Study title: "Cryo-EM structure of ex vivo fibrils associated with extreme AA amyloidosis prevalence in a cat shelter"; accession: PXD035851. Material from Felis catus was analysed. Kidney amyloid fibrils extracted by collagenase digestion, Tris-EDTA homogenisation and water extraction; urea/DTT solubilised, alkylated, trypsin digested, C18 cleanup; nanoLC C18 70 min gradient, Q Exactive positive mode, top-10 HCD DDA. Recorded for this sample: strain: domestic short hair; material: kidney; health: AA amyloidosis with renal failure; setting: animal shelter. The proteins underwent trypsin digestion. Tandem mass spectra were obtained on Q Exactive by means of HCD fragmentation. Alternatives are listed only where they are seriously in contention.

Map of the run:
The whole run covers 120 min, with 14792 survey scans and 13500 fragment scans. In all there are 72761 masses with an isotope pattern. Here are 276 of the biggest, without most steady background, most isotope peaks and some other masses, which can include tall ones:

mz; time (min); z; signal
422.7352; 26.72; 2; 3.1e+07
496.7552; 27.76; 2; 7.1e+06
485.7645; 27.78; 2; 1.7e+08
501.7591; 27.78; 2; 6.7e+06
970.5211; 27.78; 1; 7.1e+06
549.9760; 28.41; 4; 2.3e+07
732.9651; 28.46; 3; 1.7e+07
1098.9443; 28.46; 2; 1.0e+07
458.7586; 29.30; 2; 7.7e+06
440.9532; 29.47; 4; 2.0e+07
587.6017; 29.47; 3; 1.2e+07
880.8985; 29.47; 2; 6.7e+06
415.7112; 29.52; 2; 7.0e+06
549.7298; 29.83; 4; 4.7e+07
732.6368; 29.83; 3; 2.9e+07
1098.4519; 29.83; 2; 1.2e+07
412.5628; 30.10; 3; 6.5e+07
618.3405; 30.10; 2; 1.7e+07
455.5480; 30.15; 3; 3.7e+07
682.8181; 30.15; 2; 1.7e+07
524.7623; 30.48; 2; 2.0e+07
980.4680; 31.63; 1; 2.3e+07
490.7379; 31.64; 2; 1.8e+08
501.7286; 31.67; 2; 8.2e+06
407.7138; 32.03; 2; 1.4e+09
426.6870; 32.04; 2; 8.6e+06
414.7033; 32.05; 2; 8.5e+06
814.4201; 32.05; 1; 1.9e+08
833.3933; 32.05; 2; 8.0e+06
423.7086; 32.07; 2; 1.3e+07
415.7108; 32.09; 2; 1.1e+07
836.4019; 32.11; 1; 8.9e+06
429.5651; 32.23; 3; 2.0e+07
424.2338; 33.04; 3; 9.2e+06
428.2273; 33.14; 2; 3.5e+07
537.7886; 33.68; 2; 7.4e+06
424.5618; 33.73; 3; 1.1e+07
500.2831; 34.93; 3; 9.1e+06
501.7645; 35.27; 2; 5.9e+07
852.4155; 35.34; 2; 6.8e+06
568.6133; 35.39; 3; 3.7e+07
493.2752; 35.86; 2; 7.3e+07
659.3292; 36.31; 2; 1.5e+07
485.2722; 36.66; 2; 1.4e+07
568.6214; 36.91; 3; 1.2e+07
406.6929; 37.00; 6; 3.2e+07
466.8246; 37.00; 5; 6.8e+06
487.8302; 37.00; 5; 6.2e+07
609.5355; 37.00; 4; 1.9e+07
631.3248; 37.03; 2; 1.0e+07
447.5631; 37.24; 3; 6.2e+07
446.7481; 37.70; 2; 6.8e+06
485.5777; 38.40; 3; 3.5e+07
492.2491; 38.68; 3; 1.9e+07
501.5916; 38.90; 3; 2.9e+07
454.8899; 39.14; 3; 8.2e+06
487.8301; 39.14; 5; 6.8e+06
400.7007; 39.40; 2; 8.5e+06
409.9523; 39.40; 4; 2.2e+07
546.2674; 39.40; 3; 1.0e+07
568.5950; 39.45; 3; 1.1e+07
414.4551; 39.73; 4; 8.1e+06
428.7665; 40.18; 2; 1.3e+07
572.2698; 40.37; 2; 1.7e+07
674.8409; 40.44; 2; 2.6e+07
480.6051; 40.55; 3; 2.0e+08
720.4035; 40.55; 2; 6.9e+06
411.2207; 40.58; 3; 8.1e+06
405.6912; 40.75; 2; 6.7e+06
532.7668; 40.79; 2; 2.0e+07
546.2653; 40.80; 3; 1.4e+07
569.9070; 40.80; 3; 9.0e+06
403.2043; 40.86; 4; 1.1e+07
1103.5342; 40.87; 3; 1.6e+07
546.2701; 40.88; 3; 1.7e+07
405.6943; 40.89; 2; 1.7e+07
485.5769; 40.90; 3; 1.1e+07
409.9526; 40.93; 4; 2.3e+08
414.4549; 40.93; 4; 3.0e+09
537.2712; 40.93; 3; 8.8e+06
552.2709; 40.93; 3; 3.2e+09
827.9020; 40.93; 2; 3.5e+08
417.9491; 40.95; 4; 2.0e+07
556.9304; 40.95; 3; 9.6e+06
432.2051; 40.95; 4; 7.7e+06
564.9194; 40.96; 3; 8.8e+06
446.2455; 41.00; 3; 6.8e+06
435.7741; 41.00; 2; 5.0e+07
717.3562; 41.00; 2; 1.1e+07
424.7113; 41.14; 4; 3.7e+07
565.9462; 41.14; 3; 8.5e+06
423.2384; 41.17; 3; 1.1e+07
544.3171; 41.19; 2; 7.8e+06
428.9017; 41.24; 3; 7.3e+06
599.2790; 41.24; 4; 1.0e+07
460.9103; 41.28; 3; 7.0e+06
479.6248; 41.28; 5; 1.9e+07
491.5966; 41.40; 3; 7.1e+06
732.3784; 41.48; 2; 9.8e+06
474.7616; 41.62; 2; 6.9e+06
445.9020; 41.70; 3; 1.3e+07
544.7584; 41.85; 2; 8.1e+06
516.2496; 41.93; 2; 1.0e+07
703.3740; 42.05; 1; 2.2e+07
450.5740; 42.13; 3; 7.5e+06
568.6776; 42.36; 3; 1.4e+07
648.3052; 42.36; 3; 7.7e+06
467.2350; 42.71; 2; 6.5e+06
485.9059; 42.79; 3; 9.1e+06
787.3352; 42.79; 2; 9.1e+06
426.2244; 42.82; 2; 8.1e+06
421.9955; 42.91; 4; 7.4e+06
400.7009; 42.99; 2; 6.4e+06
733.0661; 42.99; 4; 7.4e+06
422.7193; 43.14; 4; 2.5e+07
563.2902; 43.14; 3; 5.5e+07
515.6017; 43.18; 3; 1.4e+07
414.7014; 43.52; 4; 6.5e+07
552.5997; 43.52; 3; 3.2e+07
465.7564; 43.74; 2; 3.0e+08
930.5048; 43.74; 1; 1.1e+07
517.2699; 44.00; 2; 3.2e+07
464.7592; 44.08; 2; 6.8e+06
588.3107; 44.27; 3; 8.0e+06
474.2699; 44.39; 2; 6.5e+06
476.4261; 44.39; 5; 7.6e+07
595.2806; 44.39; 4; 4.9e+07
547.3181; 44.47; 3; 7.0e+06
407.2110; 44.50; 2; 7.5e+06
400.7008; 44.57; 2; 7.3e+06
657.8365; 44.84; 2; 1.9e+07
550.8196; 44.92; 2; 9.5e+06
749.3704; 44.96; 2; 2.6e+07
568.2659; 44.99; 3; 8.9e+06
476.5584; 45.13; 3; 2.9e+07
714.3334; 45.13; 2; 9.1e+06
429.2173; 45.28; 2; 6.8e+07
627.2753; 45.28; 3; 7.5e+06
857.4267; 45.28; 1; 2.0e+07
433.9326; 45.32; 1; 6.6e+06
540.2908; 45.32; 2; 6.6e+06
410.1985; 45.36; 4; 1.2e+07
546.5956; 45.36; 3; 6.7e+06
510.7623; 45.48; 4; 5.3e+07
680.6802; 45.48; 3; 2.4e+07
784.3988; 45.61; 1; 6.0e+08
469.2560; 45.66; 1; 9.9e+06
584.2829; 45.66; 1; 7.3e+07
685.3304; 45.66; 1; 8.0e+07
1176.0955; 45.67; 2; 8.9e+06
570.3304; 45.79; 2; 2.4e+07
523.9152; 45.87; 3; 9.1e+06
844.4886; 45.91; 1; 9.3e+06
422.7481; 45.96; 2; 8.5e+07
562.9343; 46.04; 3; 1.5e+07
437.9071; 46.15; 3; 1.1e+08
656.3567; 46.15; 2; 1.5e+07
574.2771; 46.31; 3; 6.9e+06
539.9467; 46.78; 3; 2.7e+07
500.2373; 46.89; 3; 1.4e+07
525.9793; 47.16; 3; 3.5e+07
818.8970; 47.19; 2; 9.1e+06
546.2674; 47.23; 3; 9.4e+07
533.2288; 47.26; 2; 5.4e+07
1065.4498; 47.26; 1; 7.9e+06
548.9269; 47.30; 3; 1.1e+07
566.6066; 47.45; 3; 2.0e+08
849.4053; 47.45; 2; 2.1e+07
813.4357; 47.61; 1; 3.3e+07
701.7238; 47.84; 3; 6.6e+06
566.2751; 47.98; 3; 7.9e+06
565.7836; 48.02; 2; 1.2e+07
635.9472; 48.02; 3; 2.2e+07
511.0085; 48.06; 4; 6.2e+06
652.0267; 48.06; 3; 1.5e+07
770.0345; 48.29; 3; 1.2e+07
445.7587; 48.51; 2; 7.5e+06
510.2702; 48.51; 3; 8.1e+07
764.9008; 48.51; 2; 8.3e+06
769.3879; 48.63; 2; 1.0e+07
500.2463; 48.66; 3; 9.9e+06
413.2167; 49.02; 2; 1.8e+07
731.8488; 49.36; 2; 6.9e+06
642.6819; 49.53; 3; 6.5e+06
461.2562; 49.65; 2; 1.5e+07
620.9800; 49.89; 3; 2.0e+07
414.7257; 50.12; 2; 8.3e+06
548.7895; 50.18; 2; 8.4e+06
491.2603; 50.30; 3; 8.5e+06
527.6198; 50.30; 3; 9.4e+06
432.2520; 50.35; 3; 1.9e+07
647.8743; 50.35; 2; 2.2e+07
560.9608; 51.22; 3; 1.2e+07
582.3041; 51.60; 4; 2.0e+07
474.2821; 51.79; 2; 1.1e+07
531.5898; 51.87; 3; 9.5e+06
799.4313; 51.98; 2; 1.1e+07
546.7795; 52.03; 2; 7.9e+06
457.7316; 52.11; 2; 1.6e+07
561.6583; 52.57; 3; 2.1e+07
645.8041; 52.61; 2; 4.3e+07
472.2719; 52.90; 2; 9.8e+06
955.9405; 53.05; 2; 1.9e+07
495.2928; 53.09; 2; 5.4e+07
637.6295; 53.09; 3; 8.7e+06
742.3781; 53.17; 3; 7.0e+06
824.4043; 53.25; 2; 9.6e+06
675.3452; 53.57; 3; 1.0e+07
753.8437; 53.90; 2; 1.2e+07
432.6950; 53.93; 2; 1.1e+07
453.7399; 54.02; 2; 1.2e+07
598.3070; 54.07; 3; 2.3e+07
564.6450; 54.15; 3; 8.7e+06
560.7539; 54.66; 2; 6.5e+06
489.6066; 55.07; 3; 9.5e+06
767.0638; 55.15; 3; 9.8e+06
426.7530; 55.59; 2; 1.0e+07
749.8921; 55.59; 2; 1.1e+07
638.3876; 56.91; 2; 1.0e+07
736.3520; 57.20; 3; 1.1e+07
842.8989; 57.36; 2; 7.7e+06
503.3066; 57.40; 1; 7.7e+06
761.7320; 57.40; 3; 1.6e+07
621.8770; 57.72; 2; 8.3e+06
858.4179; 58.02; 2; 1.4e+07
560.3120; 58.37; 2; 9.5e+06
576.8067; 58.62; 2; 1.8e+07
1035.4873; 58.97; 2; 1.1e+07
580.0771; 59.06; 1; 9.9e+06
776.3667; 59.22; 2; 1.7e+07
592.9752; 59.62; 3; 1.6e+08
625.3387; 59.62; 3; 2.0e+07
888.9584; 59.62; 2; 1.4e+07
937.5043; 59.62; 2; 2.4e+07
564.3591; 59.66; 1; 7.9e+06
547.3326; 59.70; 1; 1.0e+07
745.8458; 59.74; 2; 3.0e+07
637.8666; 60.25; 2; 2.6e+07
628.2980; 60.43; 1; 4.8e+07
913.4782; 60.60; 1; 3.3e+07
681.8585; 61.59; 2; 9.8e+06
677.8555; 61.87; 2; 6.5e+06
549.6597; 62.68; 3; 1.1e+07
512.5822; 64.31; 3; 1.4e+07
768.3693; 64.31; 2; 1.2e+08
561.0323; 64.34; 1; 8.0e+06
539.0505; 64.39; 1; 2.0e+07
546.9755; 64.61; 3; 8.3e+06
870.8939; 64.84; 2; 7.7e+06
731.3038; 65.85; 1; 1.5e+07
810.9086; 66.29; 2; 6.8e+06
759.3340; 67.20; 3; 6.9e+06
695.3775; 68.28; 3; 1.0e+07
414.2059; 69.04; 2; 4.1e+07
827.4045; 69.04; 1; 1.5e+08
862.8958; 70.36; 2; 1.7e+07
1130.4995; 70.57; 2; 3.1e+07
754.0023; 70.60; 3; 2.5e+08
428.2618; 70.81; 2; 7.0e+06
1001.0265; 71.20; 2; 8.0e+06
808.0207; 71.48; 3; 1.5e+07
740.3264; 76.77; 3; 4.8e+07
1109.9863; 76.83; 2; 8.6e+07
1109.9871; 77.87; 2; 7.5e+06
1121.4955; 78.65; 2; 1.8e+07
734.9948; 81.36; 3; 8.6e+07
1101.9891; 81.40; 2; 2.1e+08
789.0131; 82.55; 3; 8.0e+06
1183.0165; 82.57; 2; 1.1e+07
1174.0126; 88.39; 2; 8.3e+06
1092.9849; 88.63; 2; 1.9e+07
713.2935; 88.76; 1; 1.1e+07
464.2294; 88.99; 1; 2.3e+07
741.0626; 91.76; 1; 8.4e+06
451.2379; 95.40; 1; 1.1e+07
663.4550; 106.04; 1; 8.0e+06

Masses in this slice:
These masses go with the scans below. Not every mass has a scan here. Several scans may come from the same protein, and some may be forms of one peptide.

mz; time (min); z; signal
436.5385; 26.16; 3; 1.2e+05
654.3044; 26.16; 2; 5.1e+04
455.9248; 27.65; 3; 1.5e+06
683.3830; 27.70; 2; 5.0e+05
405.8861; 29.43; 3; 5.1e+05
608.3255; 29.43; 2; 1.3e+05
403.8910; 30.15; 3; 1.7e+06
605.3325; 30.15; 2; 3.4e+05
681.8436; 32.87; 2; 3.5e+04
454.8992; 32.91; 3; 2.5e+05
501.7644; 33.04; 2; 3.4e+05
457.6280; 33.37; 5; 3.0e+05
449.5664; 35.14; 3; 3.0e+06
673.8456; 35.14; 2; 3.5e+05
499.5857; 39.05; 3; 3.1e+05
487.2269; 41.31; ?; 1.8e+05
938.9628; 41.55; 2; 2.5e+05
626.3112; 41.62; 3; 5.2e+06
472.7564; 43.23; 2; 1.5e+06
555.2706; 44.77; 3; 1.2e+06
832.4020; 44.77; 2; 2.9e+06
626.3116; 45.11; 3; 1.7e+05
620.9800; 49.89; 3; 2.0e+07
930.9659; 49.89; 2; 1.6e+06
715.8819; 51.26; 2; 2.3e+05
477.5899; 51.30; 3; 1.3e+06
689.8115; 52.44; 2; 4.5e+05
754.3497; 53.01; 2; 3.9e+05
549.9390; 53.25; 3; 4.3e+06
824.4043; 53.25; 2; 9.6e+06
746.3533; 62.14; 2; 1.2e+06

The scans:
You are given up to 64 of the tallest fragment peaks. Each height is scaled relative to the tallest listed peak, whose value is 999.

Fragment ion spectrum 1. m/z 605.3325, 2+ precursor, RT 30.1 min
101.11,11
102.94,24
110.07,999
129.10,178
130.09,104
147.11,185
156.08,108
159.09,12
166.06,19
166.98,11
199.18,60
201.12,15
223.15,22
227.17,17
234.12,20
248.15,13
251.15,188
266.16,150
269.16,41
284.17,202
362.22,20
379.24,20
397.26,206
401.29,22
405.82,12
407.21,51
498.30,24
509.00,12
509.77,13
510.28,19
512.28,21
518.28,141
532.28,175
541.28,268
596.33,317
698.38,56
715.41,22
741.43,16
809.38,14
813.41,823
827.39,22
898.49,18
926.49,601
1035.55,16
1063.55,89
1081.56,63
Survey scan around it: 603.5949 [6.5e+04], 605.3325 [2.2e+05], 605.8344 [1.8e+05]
Call: LLRDAEDLHK - 0.99
Protein: Apolipoprotein E (NOP53, A0ABI7Y791)
Marked peaks:
y1: 147.11
y2: 284.17
y3: 397.26
y4: 512.28
y7: 827.39
b2: 227.17
b4: 498.30
b6: 698.38
b7: 813.41
b7^2: 407.21
b8: 926.49
b9: 1063.55
b9^2: 532.28
y1-H2O: 129.10
y1-NH3: 130.09
y2-H2O: 266.16
y3-H2O: 379.24
y7-H2O: 809.38
a2: 199.18
a9: 1035.55
precursor-H2O^2: 596.33
int(LH-CO): 223.15
int(LH): 251.15
imm. K: 101.11
imm. H: 110.07

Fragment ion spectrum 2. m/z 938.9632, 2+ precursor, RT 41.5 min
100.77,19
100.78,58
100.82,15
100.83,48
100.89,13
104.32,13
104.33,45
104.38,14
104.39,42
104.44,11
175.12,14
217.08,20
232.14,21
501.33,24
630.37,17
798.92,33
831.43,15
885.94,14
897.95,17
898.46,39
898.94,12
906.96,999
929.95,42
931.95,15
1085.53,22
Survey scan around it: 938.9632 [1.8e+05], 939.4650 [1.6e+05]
Call: SEVQAM[Oxidation]LGQSAEELRGR - 0.90
Protein: Apolipoprotein E (NOP53, A0ABI7Y791)
Marked peaks:
y1: 175.12
y2: 232.14
y4: 501.33
y5: 630.37
b2: 217.08
y10-NH3: 1085.53
precursor-CH4SO^2: 906.96
precursor-H2O^2: 929.95

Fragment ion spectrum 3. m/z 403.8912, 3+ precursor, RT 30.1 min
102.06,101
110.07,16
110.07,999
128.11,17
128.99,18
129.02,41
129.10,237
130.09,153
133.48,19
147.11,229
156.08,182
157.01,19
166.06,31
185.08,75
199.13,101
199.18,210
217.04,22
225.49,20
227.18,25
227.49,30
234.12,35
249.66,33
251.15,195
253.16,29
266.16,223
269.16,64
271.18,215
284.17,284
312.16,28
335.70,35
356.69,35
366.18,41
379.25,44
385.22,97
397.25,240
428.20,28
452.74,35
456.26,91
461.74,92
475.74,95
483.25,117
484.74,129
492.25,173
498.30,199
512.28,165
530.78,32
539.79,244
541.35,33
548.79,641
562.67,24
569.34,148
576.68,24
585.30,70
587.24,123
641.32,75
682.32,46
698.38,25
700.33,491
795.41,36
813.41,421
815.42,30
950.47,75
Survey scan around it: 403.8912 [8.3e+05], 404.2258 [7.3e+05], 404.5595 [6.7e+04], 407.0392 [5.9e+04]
The same neutral mass as scan 1, in a different charge state and at about the same time. Shared peaks include that scan's b2, b4, b6, b7, y1, y2, y3 and y4.
Call: LLRDAEDLHK - 0.99
Protein: Apolipoprotein E (NOP53, A0ABI7Y791)
Marked peaks:
y1: 147.11
y2: 284.17
y3: 397.25
y3^2: 199.13
y4: 512.28
y5: 641.32
y6^2: 356.69
y8^2: 492.25
y9^2: 548.79
b2: 227.18
b4: 498.30
b4^2: 249.66
b5: 569.34
b6: 698.38
b7: 813.41
y1-H2O: 129.10
y1-NH3: 130.09
y2-H2O: 266.16
y3-H2O: 379.25
y5-H2O^2: 312.16
y8-H2O^2: 483.25
y9-H2O^2: 539.79
a2: 199.18
a5: 541.35
int(LH): 251.15
int(DLH): 366.18
int(LRD): 385.22
int(LRDA): 456.26
imm. E: 102.06
imm. H: 110.07

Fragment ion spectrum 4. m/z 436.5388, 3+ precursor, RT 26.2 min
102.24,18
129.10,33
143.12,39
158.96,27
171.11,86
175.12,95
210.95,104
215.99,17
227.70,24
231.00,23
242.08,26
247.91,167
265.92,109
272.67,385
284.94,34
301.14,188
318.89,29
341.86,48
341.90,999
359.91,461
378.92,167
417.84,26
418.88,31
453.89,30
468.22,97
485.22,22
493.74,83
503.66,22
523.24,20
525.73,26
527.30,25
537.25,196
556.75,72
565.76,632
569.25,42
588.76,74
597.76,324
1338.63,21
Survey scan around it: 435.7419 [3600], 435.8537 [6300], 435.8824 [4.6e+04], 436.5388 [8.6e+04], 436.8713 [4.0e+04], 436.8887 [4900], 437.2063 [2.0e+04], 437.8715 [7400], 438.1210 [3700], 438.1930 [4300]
Call: LGSDM[Oxidation]EDVRNR - 0.99
Protein: Apolipoprotein E (NOP53, A0ABI7Y791)
Marked peaks:
y1: 175.12
y4^2: 272.67
y7^2: 468.22
y8^2: 525.73
y9^2: 569.25
y10^2: 597.76
b2: 171.11
y4-NH3: 527.30
y8-CH4SO^2: 493.74
y9-CH4SO^2: 537.25
y10-CH4SO^2: 565.76
y10-H2O^2: 588.76
a2: 143.12

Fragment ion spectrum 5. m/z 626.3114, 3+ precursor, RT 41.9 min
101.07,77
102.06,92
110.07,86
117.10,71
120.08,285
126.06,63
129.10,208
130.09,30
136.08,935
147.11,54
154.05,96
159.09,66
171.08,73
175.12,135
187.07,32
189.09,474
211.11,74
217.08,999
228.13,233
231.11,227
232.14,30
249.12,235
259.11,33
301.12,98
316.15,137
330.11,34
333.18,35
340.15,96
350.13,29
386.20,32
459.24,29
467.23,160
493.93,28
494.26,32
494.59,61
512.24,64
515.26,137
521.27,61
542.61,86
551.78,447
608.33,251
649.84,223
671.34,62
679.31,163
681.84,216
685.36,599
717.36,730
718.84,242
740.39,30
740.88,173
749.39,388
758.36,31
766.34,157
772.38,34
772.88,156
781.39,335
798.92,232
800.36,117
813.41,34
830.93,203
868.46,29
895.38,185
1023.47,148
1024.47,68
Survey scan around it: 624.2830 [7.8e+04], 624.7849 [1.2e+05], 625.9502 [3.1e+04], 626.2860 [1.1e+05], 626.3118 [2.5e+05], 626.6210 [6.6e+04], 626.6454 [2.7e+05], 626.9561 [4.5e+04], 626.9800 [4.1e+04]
Same neutral mass as scan 2, at another charge and at about the same time. The peaks in common include scan 2's b2, y1 and y2.
Call: SEVQAM[Oxidation]LGQSAEELRGR - 0.99
Protein: Apolipoprotein E (NOP53, A0ABI7Y791)
Marked peaks:
y1: 175.12
y2: 232.14
y8^2: 459.24
y10^2: 551.78
y11^2: 608.33
y12^2: 681.84
y13^2: 717.36
y14^2: 781.39
y15^2: 830.93
b2: 217.08
b3: 316.15
y12-CH4SO^2: 649.84
y13-CH4SO^2: 685.36
y14-CH4SO^2: 749.39
y14-H2O^2: 772.38
y14-NH3^2: 772.88
y15-CH4SO^2: 798.92
a2: 189.09
int(LGQS): 386.20
imm. Q: 101.07
imm. E: 102.06

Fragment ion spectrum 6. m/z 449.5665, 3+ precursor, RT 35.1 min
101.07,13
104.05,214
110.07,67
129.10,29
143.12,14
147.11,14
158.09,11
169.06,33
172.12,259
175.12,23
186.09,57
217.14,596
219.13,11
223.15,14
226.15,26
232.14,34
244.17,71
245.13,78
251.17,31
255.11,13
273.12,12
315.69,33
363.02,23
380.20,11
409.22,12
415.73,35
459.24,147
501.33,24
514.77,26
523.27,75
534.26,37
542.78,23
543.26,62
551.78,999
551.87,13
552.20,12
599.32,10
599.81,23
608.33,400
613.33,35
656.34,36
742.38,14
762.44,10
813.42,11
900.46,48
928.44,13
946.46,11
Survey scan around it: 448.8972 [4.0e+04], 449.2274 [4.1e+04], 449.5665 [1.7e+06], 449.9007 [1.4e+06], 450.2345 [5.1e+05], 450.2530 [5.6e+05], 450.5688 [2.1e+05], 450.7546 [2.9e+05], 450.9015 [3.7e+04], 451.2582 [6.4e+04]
Against scan 2, the neutral mass is about 530.23 Da lighter. Recurring here: scan 2's y1, y2 and y4.
Call: MLGQSAEELRGR - 0.99
Protein: Apolipoprotein E (NOP53, A0ABI7Y791)
Marked peaks:
y1: 175.12
y2: 232.14
y4: 501.33
y4^2: 251.17
y5^2: 315.69
y7^2: 415.73
y8^2: 459.24
y9^2: 523.27
y10^2: 551.78
y11^2: 608.33
b2: 245.13
y1-NH3: 158.09
y6-NH3: 742.38
y7-NH3: 813.42
y8-NH3: 900.46
y9-NH3^2: 514.77
y10-H2O^2: 542.78
y10-NH3^2: 543.26
y11-H2O^2: 599.32
y11-NH3^2: 599.81
a2: 217.14
int(GQ): 186.09
int(GQS-H2O): 255.11
int(GQS): 273.12
imm. Q: 101.07
imm. M: 104.05

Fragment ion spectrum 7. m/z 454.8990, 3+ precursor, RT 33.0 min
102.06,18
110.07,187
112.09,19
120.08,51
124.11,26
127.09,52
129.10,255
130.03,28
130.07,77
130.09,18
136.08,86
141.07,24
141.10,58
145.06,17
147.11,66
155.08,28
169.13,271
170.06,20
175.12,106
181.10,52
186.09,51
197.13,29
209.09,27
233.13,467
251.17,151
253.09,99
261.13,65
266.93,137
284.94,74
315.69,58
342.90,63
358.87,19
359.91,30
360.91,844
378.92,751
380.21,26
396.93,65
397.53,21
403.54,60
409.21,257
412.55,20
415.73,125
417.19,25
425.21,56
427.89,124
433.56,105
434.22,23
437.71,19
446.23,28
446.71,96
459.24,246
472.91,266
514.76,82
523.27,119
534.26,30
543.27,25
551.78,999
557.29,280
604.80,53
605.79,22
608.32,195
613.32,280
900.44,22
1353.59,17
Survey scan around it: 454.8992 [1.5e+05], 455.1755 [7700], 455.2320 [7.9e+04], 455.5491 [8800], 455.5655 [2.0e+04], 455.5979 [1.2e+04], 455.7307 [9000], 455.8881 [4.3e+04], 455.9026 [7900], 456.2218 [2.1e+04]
Against scan 6, this peptide measures about 16.00 Da heavier. The peaks in common include that scan's y1, y4^2, y5^2, y7^2, y8^2, y9^2, y10^2 and y11^2. Moved by the same mass: that scan's b2 to 261.13.
Call: M[Oxidation]LGQSAEELRGR - 0.99
Protein: Apolipoprotein E (NOP53, A0ABI7Y791)
Marked peaks:
y1: 175.12
y4^2: 251.17
y5^2: 315.69
y6^2: 380.21
y7^2: 415.73
y8^2: 459.24
y9^2: 523.27
y10^2: 551.78
y11^2: 608.32
b2: 261.13
y9-NH3^2: 514.76
y10-NH3^2: 543.27
b2-CH4SO: 197.13
a2: 233.13
precursor-CH4SO^3: 433.56
imm. E: 102.06
imm. R-NH3: 112.09

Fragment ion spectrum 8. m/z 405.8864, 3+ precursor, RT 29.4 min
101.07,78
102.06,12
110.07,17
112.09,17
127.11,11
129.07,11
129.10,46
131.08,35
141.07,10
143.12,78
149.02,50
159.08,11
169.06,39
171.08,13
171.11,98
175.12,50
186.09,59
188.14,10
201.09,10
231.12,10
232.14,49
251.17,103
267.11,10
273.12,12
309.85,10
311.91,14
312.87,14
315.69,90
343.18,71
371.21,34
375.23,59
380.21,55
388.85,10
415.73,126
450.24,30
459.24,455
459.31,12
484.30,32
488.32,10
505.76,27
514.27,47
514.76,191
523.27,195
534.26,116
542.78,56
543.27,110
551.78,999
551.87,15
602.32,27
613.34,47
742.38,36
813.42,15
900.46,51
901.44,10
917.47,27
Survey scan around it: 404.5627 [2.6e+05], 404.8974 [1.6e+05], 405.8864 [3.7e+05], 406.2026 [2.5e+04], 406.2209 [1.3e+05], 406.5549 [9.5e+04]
Against scan 6, this peptide measures about 131.04 Da lighter. Shared peaks include that scan's y1, y2, y4^2, y5^2, y7^2, y8^2, y9^2 and y10^2.
Call: LGQSAEELRGR - 0.99
Protein: Apolipoprotein E (NOP53, A0ABI7Y791)
Marked peaks:
y1: 175.12
y2: 232.14
y4^2: 251.17
y5^2: 315.69
y6^2: 380.21
y7^2: 415.73
y8: 917.47
y8^2: 459.24
y9^2: 523.27
y10^2: 551.78
b2: 171.11
y4-NH3: 484.30
y5-NH3: 613.34
y6-NH3: 742.38
y7-NH3: 813.42
y8-NH3: 900.46
y8-H2O^2: 450.24
y9-H2O^2: 514.27
y9-NH3^2: 514.76
y10-H2O^2: 542.78
y10-NH3^2: 543.27
a2: 143.12
int(SA-CO): 131.08
int(SA-H2O): 141.07
int(SA): 159.08
int(GQ): 186.09
int(AE): 201.09
int(GQS): 273.12
imm. Q: 101.07
imm. E: 102.06
imm. R-NH3: 112.09

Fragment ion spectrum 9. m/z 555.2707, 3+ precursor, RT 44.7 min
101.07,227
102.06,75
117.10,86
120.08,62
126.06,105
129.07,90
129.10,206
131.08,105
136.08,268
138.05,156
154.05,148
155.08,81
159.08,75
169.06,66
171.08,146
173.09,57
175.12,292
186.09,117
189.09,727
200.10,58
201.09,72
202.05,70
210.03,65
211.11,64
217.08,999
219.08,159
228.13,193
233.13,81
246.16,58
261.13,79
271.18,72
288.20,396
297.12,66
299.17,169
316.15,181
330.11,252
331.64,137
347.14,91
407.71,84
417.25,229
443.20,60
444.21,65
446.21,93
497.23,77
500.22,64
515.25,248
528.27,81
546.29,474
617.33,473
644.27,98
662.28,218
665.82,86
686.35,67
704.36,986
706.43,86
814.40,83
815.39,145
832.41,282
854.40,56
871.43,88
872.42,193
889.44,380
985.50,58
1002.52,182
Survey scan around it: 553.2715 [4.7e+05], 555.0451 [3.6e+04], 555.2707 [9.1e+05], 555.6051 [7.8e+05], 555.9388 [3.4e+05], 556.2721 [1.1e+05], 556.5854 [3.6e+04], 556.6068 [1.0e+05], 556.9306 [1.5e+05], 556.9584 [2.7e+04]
Relative to scan 2, this peptide measures about 213.12 Da lighter. Recurring here: scan 2's b2 and y1. Shifted by that mass: that scan's y4 to 288.20 (y2 here), y5 to 417.25 (y3 here).
Call: SEVQAM[Oxidation]LGQSAEELR - 0.99
Protein: Apolipoprotein E (NOP53, A0ABI7Y791)
Marked peaks:
y1: 175.12
y2: 288.20
y3: 417.25
y4: 546.29
y5: 617.33
y6: 704.36
y7: 832.41
y8: 889.44
y9: 1002.52
b2: 217.08
b3: 316.15
b4: 444.21
b5: 515.25
b6: 662.28
y2-NH3: 271.18
y6-H2O: 686.35
y7-H2O: 814.40
y7-NH3: 815.39
y7-H2O^2: 407.71
y8-H2O: 871.43
y8-NH3: 872.42
y9-NH3: 985.50
y12-H2O^2: 665.82
b5-H2O: 497.23
b6-H2O: 644.27
a2: 189.09
int(SA-CO): 131.08
int(SA): 159.08
int(AE-CO): 173.09
int(GQ): 186.09
int(QA): 200.10
int(AE): 201.09
int(AM[Oxidation]): 219.08
int(VQ): 228.13
int(M[Oxidation]L-CO): 233.13
int(M[Oxidation]L): 261.13
int(VQA): 299.17
int(QAM[Oxidation]): 347.14
int(VQAM[Oxidation]): 446.21
imm. Q: 101.07
imm. E: 102.06

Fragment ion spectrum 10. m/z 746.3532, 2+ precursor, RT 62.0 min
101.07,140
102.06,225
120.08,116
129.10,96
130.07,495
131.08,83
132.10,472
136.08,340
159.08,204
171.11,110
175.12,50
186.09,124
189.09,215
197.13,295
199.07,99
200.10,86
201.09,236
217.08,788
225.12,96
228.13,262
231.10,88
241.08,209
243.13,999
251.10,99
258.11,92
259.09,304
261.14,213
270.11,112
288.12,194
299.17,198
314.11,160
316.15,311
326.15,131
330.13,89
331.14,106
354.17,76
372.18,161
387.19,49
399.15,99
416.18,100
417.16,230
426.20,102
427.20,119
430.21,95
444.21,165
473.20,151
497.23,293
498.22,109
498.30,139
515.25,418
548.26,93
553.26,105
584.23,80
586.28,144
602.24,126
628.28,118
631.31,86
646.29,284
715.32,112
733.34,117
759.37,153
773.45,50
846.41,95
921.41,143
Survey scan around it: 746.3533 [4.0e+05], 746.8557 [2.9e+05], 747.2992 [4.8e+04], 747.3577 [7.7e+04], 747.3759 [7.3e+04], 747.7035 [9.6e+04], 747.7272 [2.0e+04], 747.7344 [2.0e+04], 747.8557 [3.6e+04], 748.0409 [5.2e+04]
Compared with scan 9, the neutral mass is about 172.10 Da lighter. Shared peaks include that scan's b2, b3, b4 and b5.
Call: SEVQAMLGQSAEEL - 0.99
Protein: Apolipoprotein E (NOP53, A0ABI7Y791)
Marked peaks:
y1: 132.10
y2: 261.14
y5: 548.26
y7: 733.34
b2: 217.08
b3: 316.15
b4: 444.21
b5: 515.25
b6: 646.29
b7: 759.37
y2-H2O: 243.13
y3-H2O: 372.18
y7-H2O: 715.32
b2-H2O: 199.07
b4-H2O: 426.20
b5-H2O: 497.23
b5-NH3: 498.22
b6-H2O: 628.28
a2: 189.09
int(SA-CO): 131.08
int(SA): 159.08
int(LG): 171.11
int(GQ): 186.09
int(QA): 200.10
int(AE): 201.09
int(VQ): 228.13
int(EE-CO): 231.10
int(EE-H2O): 241.08
int(EE): 259.09
int(SAE-H2O): 270.11
int(SAE): 288.12
int(VQA): 299.17
int(AEE): 330.13
int(QAM): 331.14
int(QSAE): 416.18
int(SAEE): 417.16
int(VQAM): 430.21
imm. Q: 101.07
imm. E: 102.06

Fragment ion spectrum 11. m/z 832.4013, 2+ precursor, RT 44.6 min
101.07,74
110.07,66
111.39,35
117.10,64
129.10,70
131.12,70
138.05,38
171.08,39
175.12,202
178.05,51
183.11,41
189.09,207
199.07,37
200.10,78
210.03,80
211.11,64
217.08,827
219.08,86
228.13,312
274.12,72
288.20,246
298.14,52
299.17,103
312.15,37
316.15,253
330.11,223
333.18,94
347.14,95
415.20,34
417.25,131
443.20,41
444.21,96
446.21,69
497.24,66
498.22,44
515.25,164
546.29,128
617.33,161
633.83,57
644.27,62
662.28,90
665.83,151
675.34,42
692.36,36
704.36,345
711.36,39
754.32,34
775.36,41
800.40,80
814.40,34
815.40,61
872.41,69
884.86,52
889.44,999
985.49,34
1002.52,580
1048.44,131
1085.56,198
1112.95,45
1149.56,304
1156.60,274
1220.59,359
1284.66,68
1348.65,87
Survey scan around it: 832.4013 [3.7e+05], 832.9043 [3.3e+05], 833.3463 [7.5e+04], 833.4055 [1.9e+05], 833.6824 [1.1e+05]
Same neutral mass as scan 9, at another charge and at about the same time. Recurring here: scan 9's y1, y2, y3, y4, y5, y6, y8 and y9.
Call: SEVQAM[Oxidation]LGQSAEELR - 0.99
Protein: Apolipoprotein E (NOP53, A0ABI7Y791)
Marked peaks:
y1: 175.12
y2: 288.20
y3: 417.25
y4: 546.29
y5: 617.33
y6: 704.36
y8: 889.44
y9: 1002.52
y10: 1149.56
y11: 1220.59
y12: 1348.65
b2: 217.08
b3: 316.15
b4: 444.21
b5: 515.25
b6: 662.28
b7: 775.36
y7-NH3: 815.40
y8-NH3: 872.41
y9-NH3: 985.49
y10-CH4SO: 1085.56
y11-CH4SO: 1156.60
y12-CH4SO: 1284.66
y12-H2O^2: 665.83
b2-H2O: 199.07
b3-H2O: 298.14
b5-H2O: 497.24
b5-NH3: 498.22
b6-H2O: 644.27
b7-CH4SO: 711.36
a2: 189.09
precursor-CH4SO^2: 800.40
int(QA): 200.10
int(AM[Oxidation]): 219.08
int(VQ): 228.13
int(VQA): 299.17
int(QAM[Oxidation]): 347.14
int(VQAM[Oxidation]): 446.21
imm. Q: 101.07

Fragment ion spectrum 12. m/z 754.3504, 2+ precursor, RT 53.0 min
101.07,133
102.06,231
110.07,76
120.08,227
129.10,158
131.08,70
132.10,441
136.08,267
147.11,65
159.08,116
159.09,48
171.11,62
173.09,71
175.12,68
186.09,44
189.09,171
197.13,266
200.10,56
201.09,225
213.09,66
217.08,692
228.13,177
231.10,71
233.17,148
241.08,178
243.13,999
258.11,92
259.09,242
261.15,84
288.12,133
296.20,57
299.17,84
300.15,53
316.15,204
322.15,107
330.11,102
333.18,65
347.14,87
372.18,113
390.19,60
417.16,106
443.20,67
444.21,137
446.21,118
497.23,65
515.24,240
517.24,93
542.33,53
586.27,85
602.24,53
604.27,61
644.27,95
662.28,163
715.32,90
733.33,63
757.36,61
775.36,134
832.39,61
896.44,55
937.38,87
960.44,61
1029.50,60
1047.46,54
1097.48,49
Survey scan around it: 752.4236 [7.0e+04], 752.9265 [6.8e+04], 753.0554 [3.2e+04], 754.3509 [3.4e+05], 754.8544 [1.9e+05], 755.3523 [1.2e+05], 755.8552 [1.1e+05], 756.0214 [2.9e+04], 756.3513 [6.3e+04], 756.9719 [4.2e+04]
Against scan 10, this peptide measures about 15.99 Da heavier. Recurring here: that scan's b2, b3, b4, b5, y1, y2 and y7. Shifted by that mass: scan 10's b6 to 662.28, b7 to 775.36.
Call: SEVQAM[Oxidation]LGQSAEEL - 0.99
Protein: Apolipoprotein E (NOP53, A0ABI7Y791)
Marked peaks:
y1: 132.10
y2: 261.15
y3: 390.19
y7: 733.33
b2: 217.08
b3: 316.15
b4: 444.21
b5: 515.24
b6: 662.28
b7: 775.36
b8: 832.39
b9: 960.44
b10: 1047.46
y2-H2O: 243.13
y3-H2O: 372.18
y7-H2O: 715.32
b5-H2O: 497.23
b6-H2O: 644.27
b7-H2O: 757.36
b9-CH4SO: 896.44
a2: 189.09
int(SA-CO): 131.08
int(SA): 159.08
int(LG): 171.11
int(AE-CO): 173.09
int(GQ): 186.09
int(QA): 200.10
int(AE): 201.09
int(VQ): 228.13
int(EE-CO): 231.10
int(EE-H2O): 241.08
int(EE): 259.09
int(SAE): 288.12
int(VQA): 299.17
int(QAM[Oxidation]): 347.14
int(SAEE): 417.16
int(VQAM[Oxidation]): 446.21
imm. Q: 101.07
imm. E: 102.06

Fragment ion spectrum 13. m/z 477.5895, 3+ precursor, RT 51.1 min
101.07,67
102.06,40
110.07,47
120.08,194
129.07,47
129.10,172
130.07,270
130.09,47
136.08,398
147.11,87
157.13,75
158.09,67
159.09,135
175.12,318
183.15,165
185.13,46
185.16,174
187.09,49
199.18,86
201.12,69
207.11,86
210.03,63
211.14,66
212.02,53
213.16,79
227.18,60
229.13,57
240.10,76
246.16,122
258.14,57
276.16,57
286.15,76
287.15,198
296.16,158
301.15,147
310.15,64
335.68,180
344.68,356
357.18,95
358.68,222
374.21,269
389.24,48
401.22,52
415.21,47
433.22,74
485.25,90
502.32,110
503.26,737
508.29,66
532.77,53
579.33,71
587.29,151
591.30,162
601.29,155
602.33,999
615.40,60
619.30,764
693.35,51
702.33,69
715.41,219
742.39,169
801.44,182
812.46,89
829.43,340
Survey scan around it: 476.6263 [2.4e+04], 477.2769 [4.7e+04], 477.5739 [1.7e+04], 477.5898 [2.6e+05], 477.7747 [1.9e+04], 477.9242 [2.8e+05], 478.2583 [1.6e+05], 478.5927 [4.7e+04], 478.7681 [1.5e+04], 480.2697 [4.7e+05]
Call: ERFWPLVEQAR - 0.99
Protein: Apolipoprotein E (NOP53, A0ABI7Y791)
Marked peaks:
y1: 175.12
y2: 246.16
y3: 374.21
y4: 503.26
y5: 602.33
y6: 715.41
y7: 812.46
b2: 286.15
b3: 433.22
b4: 619.30
b4^2: 310.15
b5^2: 358.68
b6: 829.43
y1-NH3: 158.09
y2-NH3: 229.13
y4-H2O: 485.25
b4-H2O: 601.29
b4-H2O^2: 301.15
a1: 102.06
a4: 591.30
a6: 801.44
int(PL-CO): 183.15
int(LV-CO): 185.16
int(PL): 211.14
int(LV): 213.16
imm. Q: 101.07
imm. F: 120.08
imm. W: 159.09

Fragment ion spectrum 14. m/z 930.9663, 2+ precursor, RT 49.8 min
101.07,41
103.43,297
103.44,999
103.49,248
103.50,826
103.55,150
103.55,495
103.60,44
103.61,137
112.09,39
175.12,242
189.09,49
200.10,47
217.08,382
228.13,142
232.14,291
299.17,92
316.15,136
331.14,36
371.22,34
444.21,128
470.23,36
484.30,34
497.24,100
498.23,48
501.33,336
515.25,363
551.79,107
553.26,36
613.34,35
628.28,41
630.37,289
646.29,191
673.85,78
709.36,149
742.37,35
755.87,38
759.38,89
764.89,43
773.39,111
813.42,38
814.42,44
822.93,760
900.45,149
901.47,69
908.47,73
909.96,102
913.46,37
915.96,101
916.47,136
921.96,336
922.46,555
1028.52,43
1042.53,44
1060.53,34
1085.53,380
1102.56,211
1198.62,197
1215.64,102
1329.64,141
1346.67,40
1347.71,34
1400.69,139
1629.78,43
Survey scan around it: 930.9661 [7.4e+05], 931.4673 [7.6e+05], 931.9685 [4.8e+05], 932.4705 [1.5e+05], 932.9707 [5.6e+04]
Compared with scan 2, the neutral mass is about 15.99 Da lighter. Shared peaks include scan 2's b2, y1, y2, y4 and y5.
Call: SEVQAMLGQSAEELRGR - 0.99
Protein: Apolipoprotein E (NOP53, A0ABI7Y791)
Marked peaks:
y1: 175.12
y2: 232.14
y4: 501.33
y5: 630.37
y10: 1102.56
y10^2: 551.79
y11: 1215.64
y12: 1346.67
y12^2: 673.85
y13^2: 709.36
y14^2: 773.39
y15^2: 822.93
b2: 217.08
b3: 316.15
b4: 444.21
b5: 515.25
b6: 646.29
b7: 759.38
b15: 1629.78
y3-NH3: 371.22
y4-NH3: 484.30
y5-NH3: 613.34
y6-NH3: 742.37
y7-NH3: 813.42
y8-NH3: 900.45
y9-NH3: 1028.52
y10-NH3: 1085.53
y11-NH3: 1198.62
y12-NH3: 1329.64
y13-NH3: 1400.69
y14-NH3^2: 764.89
y15-NH3^2: 814.42
b5-H2O: 497.24
b5-NH3: 498.23
b6-H2O: 628.28
a2: 189.09
precursor-H2O^2: 921.96
precursor-NH3^2: 922.46
int(QA): 200.10
int(VQ): 228.13
int(VQA): 299.17
int(QAM): 331.14
imm. Q: 101.07
imm. R-NH3: 112.09

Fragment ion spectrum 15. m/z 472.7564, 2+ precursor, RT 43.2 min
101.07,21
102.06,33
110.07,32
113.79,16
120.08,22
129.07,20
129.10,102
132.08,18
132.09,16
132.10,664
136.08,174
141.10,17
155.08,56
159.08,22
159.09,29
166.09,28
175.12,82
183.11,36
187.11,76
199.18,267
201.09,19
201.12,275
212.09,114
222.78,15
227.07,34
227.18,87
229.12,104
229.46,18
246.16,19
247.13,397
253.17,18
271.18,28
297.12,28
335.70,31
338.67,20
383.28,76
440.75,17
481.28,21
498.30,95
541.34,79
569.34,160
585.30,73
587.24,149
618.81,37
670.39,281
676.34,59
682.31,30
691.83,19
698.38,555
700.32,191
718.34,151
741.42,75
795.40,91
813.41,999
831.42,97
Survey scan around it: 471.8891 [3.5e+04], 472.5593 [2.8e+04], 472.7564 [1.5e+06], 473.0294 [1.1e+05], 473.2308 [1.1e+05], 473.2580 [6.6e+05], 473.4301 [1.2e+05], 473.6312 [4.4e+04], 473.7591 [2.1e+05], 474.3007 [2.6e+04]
Relative to scan 1, the neutral mass is about 265.15 Da lighter. Shared peaks include that scan's b2, b4, b6 and b7. Shifted by that mass: that scan's y3 to 132.10 (y1 here), y4 to 247.13 (y2 here).
Call: LLRDAEDL - 0.99
Protein: Apolipoprotein E (NOP53, A0ABI7Y791)
Marked peaks:
y1: 132.10
y2: 247.13
y6: 718.34
y7: 831.42
b2: 227.18
b3: 383.28
b4: 498.30
b5: 569.34
b6: 698.38
b7: 813.41
y2-H2O: 229.12
y6-H2O: 700.32
b4-NH3: 481.28
b7-H2O: 795.40
a2: 199.18
a5: 541.34
a6: 670.39
int(AE): 201.09
imm. E: 102.06

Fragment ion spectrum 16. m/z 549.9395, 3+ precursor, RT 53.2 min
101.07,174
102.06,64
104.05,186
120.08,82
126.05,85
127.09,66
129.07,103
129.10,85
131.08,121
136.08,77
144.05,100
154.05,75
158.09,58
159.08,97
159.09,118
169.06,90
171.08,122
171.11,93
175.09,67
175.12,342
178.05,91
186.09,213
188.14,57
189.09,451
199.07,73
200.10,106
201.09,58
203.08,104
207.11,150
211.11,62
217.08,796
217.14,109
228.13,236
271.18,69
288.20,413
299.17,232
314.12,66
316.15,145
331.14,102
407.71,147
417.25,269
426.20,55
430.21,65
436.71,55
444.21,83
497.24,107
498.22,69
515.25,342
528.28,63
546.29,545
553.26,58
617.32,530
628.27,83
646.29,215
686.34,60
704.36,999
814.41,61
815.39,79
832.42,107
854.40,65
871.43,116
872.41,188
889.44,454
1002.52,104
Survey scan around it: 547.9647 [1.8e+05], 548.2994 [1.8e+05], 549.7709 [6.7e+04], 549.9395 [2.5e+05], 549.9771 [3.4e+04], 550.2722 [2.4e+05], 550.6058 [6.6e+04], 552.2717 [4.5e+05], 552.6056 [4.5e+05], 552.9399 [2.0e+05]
Against scan 11, the neutral mass is about 15.99 Da lighter. The peaks in common include scan 11's y1, y2, y3, y4, y5, y6, y8 and y9. Shifted by that mass: that scan's b6 to 646.29.
Call: SEVQAMLGQSAEELR - 0.99
Protein: Apolipoprotein E (NOP53, A0ABI7Y791)
Marked peaks:
y1: 175.12
y2: 288.20
y3: 417.25
y4: 546.29
y5: 617.32
y6: 704.36
y7: 832.42
y8: 889.44
y9: 1002.52
b2: 217.08
b3: 316.15
b4: 444.21
b5: 515.25
b6: 646.29
y1-NH3: 158.09
y2-NH3: 271.18
y4-H2O: 528.28
y7-H2O: 814.41
y7-NH3: 815.39
y7-H2O^2: 407.71
y8-H2O: 871.43
y8-NH3: 872.41
y8-NH3^2: 436.71
b2-H2O: 199.07
b4-H2O: 426.20
b5-H2O: 497.24
b5-NH3: 498.22
b6-H2O: 628.27
a2: 189.09
int(SA-CO): 131.08
int(SA): 159.08
int(LG): 171.11
int(AM-CO): 175.09
int(GQ): 186.09
int(QA): 200.10
int(AE): 201.09
int(AM): 203.08
int(VQ): 228.13
int(VQA): 299.17
int(QAM): 331.14
int(VQAM): 430.21
imm. Q: 101.07
imm. E: 102.06
imm. M: 104.05

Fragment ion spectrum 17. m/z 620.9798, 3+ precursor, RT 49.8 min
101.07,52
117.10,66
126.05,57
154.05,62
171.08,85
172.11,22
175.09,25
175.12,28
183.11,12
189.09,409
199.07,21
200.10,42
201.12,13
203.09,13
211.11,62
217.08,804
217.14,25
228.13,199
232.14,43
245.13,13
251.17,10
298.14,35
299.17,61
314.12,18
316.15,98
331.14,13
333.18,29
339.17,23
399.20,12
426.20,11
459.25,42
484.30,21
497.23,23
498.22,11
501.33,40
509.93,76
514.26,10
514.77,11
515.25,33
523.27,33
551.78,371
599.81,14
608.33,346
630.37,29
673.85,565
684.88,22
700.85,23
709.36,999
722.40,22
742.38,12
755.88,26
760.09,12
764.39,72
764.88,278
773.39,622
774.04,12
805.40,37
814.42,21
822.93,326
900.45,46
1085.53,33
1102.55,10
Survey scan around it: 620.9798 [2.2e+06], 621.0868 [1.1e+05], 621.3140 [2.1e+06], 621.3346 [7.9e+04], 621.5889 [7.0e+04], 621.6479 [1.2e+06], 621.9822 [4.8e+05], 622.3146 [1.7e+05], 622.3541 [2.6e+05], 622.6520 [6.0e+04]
The same neutral mass as scan 14, at another charge and at about the same time. The peaks in common include that scan's y4, y5, y10, y10^2, y12^2, y13^2, y14^2 and y15^2.
Call: SEVQAMLGQSAEELRGR - 0.99
Protein: Apolipoprotein E (NOP53, A0ABI7Y791)
Marked peaks:
y1: 175.12
y2: 232.14
y4: 501.33
y4^2: 251.17
y5: 630.37
y8^2: 459.25
y9^2: 523.27
y10: 1102.55
y10^2: 551.78
y11^2: 608.33
y12^2: 673.85
y13^2: 709.36
y14^2: 773.39
y15^2: 822.93
b2: 217.08
b3: 316.15
b5: 515.25
y4-NH3: 484.30
y6-NH3: 742.38
y8-NH3: 900.45
y9-H2O^2: 514.26
y10-NH3: 1085.53
y11-NH3^2: 599.81
y13-NH3^2: 700.85
y14-H2O^2: 764.39
y14-NH3^2: 764.88
b2-H2O: 199.07
b3-H2O: 298.14
b4-H2O: 426.20
b5-H2O: 497.23
b5-NH3: 498.22
a2: 189.09
int(QA-CO): 172.11
int(AM-CO): 175.09
int(QA): 200.10
int(AM): 203.09
int(ML-CO): 217.14
int(VQ): 228.13
int(ML): 245.13
int(VQA): 299.17
int(QAM): 331.14
imm. Q: 101.07
y9-H2O^2+i: 514.77

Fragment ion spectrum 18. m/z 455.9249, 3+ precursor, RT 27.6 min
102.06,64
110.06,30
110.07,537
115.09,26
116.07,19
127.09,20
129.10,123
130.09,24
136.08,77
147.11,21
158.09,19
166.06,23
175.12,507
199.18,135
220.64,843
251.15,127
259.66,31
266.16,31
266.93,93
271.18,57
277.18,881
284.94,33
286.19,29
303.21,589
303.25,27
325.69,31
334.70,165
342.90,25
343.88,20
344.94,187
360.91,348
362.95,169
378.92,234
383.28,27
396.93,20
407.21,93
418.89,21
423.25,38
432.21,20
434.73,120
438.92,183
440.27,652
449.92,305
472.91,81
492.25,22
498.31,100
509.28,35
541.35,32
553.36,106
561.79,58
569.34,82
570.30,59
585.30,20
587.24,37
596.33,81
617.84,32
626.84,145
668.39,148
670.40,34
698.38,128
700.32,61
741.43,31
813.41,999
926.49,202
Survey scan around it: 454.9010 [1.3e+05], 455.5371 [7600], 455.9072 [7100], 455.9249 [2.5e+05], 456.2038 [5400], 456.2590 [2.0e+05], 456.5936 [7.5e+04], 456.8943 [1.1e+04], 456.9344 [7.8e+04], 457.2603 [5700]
Against scan 3, this peptide measures about 156.10 Da heavier. Recurring here: scan 3's b4, b5, b6 and b7. Moved by the same mass, divided by the ion's charge: that scan's b2 to 383.28 (b3 here), y1 to 303.21 (y2 here), y2 to 440.27 (y3 here), y3 to 553.36 (y4 here), y3^2 to 277.18 (y4^2 here).
Call: LLRDAEDLHKR - 0.99
Protein: Apolipoprotein E (NOP53, A0ABI7Y791)
Marked peaks:
y1: 175.12
y2: 303.21
y3: 440.27
y3^2: 220.64
y4: 553.36
y4^2: 277.18
y5: 668.39
y5^2: 334.70
y7^2: 434.73
y8^2: 492.25
y9^2: 570.30
y10^2: 626.84
b3: 383.28
b4: 498.31
b5: 569.34
b6: 698.38
b7: 813.41
b7^2: 407.21
b8: 926.49
b10^2: 596.33
y1-NH3: 158.09
y2-NH3: 286.19
y3-NH3: 423.25
y5-H2O^2: 325.69
y9-NH3^2: 561.79
y10-H2O^2: 617.84
a2: 199.18
a5: 541.35
precursor-H2O^3: 449.92
int(LH): 251.15
int(HK): 266.16
imm. E: 102.06
imm. H: 110.07

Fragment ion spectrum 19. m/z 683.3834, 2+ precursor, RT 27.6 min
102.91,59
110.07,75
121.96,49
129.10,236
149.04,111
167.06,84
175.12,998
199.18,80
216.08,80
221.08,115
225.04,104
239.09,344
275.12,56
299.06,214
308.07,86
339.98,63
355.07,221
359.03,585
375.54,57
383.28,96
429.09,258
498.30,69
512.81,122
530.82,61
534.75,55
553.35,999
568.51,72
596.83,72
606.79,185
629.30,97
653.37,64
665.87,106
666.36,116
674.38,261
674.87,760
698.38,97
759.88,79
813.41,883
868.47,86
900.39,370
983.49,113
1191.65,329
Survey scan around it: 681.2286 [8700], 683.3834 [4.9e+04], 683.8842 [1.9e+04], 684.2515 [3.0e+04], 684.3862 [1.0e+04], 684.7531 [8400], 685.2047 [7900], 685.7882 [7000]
The same neutral mass as scan 18, at another charge and at about the same time. Recurring here: scan 18's b3, b4, b6, b7, y1 and y4.
Call: LLRDAEDLHKR - 0.98
Protein: Apolipoprotein E (NOP53, A0ABI7Y791)
Marked peaks:
y1: 175.12
y4: 553.35
y7: 868.47
y8: 983.49
b3: 383.28
b4: 498.30
b6: 698.38
b7: 813.41
b10: 1191.65
a2: 199.18
precursor-H2O^2: 674.38
precursor-NH3^2: 674.87
imm. H: 110.07

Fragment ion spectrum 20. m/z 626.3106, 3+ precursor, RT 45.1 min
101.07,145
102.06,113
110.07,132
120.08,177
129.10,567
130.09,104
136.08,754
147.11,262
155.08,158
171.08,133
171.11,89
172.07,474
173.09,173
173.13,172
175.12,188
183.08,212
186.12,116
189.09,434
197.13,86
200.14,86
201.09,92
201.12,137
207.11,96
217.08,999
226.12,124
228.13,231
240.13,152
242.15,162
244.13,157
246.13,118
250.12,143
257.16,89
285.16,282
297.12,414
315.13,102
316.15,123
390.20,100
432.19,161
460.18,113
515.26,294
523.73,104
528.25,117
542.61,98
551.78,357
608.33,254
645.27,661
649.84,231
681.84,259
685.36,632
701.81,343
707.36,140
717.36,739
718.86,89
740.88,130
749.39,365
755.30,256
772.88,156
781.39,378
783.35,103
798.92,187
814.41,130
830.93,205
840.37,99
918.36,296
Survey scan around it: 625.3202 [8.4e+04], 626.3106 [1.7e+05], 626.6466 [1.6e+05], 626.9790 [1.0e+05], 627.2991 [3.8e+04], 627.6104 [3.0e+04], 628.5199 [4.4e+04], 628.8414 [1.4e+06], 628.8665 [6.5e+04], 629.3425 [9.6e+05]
The same precursor as scan 5, but 3 min later. The peaks in common include scan 5's b3, y1, y10^2, y11^2, y12^2, y13^2, y14^2 and y15^2.
Call: SEVQAM[Oxidation]LGQSAEELRGR - 0.90
Protein: Apolipoprotein E (NOP53, A0ABI7Y791)
Marked peaks:
y1: 175.12
y10^2: 551.78
y11^2: 608.33
y12^2: 681.84
y13^2: 717.36
y14^2: 781.39
y15^2: 830.93
b2: 217.08
b3: 316.15
y12-CH4SO^2: 649.84
y13-CH4SO^2: 685.36
y14-CH4SO^2: 749.39
y14-NH3^2: 772.88
y15-CH4SO^2: 798.92
a2: 189.09
imm. Q: 101.07
imm. E: 102.06

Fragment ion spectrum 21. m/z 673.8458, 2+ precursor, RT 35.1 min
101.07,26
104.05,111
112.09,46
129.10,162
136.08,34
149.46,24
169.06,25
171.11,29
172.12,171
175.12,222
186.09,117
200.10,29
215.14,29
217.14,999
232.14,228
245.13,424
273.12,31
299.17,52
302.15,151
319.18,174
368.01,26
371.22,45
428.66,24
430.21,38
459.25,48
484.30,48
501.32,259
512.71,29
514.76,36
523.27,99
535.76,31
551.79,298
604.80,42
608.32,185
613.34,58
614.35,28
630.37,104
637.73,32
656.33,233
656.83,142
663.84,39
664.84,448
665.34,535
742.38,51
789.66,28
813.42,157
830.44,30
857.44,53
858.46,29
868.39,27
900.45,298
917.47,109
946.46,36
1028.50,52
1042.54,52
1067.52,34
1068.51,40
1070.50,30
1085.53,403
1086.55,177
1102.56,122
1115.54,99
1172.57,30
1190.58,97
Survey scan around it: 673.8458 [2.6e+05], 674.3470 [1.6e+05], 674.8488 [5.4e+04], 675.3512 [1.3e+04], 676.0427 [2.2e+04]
Same neutral mass as scan 6, at another charge and at about the same time. The peaks in common include scan 6's b2, y1, y2, y4, y8^2, y9^2, y10^2 and y11^2.
Call: MLGQSAEELRGR - 0.99
Protein: Apolipoprotein E (NOP53, A0ABI7Y791)
Marked peaks:
y1: 175.12
y2: 232.14
y4: 501.32
y5: 630.37
y7: 830.44
y8: 917.47
y8^2: 459.25
y9^2: 523.27
y10: 1102.56
y10^2: 551.79
y11^2: 608.32
b2: 245.13
b3: 302.15
b4: 430.21
b10: 1115.54
b11: 1172.57
y3-NH3: 371.22
y4-NH3: 484.30
y5-NH3: 613.34
y6-NH3: 742.38
y7-NH3: 813.42
y8-NH3: 900.45
y9-NH3: 1028.50
y9-NH3^2: 514.76
y10-NH3: 1085.53
a2: 217.14
precursor-H2O^2: 664.84
precursor-NH3^2: 665.34
int(LG): 171.11
int(GQ): 186.09
int(GQS): 273.12
int(LGQ): 299.17
imm. Q: 101.07
imm. M: 104.05
imm. R-NH3: 112.09

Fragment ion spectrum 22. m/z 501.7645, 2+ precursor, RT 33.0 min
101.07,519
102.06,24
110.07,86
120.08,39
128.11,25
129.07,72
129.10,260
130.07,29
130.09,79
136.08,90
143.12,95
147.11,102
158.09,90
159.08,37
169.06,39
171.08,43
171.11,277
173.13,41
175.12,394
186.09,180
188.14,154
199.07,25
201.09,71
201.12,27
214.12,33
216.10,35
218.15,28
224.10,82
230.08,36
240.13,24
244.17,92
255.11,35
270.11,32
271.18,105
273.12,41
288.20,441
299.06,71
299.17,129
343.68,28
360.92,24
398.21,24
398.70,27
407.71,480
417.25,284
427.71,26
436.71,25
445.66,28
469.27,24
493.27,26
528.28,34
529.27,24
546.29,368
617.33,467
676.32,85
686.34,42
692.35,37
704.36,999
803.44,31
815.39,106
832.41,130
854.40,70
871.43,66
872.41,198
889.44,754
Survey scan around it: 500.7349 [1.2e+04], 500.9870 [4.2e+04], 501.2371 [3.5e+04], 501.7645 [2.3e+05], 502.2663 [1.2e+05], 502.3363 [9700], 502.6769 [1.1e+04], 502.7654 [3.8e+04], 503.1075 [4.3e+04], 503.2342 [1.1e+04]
Relative to scan 8, the neutral mass is about 213.12 Da lighter. The peaks in common include that scan's b2 and y1. Shifted by that mass: that scan's y8 to 704.36 (y6 here).
Call: LGQSAEELR - 0.99
Protein: Apolipoprotein E (NOP53, A0ABI7Y791)
Marked peaks:
y1: 175.12
y2: 288.20
y3: 417.25
y4: 546.29
y5: 617.33
y6: 704.36
y7: 832.41
y8: 889.44
b2: 171.11
b3: 299.17
y1-NH3: 158.09
y4-H2O: 528.28
y6-H2O^2: 343.68
y7-NH3: 815.39
y7-H2O^2: 407.71
y8-H2O: 871.43
y8-NH3: 872.41
y8-NH3^2: 436.71
a2: 143.12
a3: 271.18
int(SA): 159.08
int(GQ): 186.09
int(AE): 201.09
int(QS): 216.10
int(GQS-H2O): 255.11
int(GQS): 273.12
imm. Q: 101.07
imm. E: 102.06

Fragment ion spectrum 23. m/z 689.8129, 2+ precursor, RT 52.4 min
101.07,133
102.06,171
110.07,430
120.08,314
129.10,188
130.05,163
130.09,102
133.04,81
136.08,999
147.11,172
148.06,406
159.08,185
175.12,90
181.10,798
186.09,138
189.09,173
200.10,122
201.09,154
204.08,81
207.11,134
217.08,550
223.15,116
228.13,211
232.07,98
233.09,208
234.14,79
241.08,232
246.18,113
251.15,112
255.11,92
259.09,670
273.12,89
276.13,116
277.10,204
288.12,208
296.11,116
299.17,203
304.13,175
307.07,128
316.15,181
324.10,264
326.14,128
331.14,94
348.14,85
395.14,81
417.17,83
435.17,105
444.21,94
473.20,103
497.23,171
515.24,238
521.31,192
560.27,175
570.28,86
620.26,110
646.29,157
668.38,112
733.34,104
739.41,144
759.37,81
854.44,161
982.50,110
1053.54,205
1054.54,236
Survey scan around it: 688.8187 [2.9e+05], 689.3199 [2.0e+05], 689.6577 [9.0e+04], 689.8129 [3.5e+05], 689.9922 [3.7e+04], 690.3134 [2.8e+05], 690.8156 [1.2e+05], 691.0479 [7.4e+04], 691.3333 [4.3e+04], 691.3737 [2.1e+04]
Against scan 10, the neutral mass is about 113.08 Da lighter. Recurring here: scan 10's b2, b3, b4, b5, b6 and b7. Moved by the same mass: scan 10's y2 to 148.06 (y1 here), y5 to 435.17 (y4 here), y7 to 620.26 (y6 here).
Call: SEVQAMLGQSAEE - 0.99
Protein: Apolipoprotein E (NOP53, A0ABI7Y791)
Marked peaks:
y1: 148.06
y2: 277.10
y3: 348.14
y4: 435.17
y6: 620.26
y7: 733.34
b2: 217.08
b3: 316.15
b4: 444.21
b5: 515.24
b6: 646.29
b7: 759.37
y1-H2O: 130.05
y2-H2O: 259.09
y4-H2O: 417.17
b5-H2O: 497.23
a2: 189.09
int(GQS-H2O): 255.11
int(GQS): 273.12
int(SAE): 288.12
int(VQA): 299.17
int(QAM): 331.14
imm. Q: 101.07
imm. E: 102.06

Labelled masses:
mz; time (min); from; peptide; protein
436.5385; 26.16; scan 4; LGSDM[Oxidation]EDVRNR; NOP53
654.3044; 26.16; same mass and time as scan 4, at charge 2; LGSDM[Oxidation]EDVRNR; NOP53
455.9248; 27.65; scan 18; LLRDAEDLHKR; NOP53
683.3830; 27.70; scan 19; LLRDAEDLHKR; NOP53
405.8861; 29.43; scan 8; LGQSAEELRGR; NOP53
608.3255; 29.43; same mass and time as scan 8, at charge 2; LGQSAEELRGR; NOP53
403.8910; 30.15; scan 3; LLRDAEDLHK; NOP53
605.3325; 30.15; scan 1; LLRDAEDLHK; NOP53
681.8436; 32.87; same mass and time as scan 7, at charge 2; M[Oxidation]LGQSAEELRGR; NOP53
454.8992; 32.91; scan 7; M[Oxidation]LGQSAEELRGR; NOP53
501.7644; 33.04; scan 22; LGQSAEELR; NOP53
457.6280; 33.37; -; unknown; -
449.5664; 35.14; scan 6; MLGQSAEELRGR; NOP53
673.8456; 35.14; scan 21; MLGQSAEELRGR; NOP53
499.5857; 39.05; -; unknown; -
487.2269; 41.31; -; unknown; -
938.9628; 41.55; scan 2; SEVQAM[Oxidation]LGQSAEELRGR; NOP53
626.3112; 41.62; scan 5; SEVQAM[Oxidation]LGQSAEELRGR; NOP53
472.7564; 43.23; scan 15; LLRDAEDL; NOP53
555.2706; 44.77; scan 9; SEVQAM[Oxidation]LGQSAEELR; NOP53
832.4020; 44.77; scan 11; SEVQAM[Oxidation]LGQSAEELR; NOP53
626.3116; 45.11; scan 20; SEVQAM[Oxidation]LGQSAEELRGR; NOP53
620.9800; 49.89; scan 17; SEVQAMLGQSAEELRGR; NOP53
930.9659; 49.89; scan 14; SEVQAMLGQSAEELRGR; NOP53
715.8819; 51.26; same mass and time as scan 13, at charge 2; ERFWPLVEQAR; NOP53
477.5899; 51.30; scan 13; ERFWPLVEQAR; NOP53
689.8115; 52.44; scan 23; SEVQAMLGQSAEE; NOP53
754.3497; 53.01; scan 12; SEVQAM[Oxidation]LGQSAEEL; NOP53
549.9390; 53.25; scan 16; SEVQAMLGQSAEELR; NOP53
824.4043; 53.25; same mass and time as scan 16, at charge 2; SEVQAMLGQSAEELR; NOP53
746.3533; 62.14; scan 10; SEVQAMLGQSAEEL; NOP53

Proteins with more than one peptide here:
- Scans 1, 2, 3, 4, 5, 6, 7, 8, 9, 10, 11, 12, 13, 14, 15, 16, 17, 18, 19, 20, 21, 22 and 23: 12 peptides of Apolipoprotein E (NOP53, A0ABI7Y791). These scans cover residues 109-119, 125-141, 153-163 and 184-194 of its 293 residues.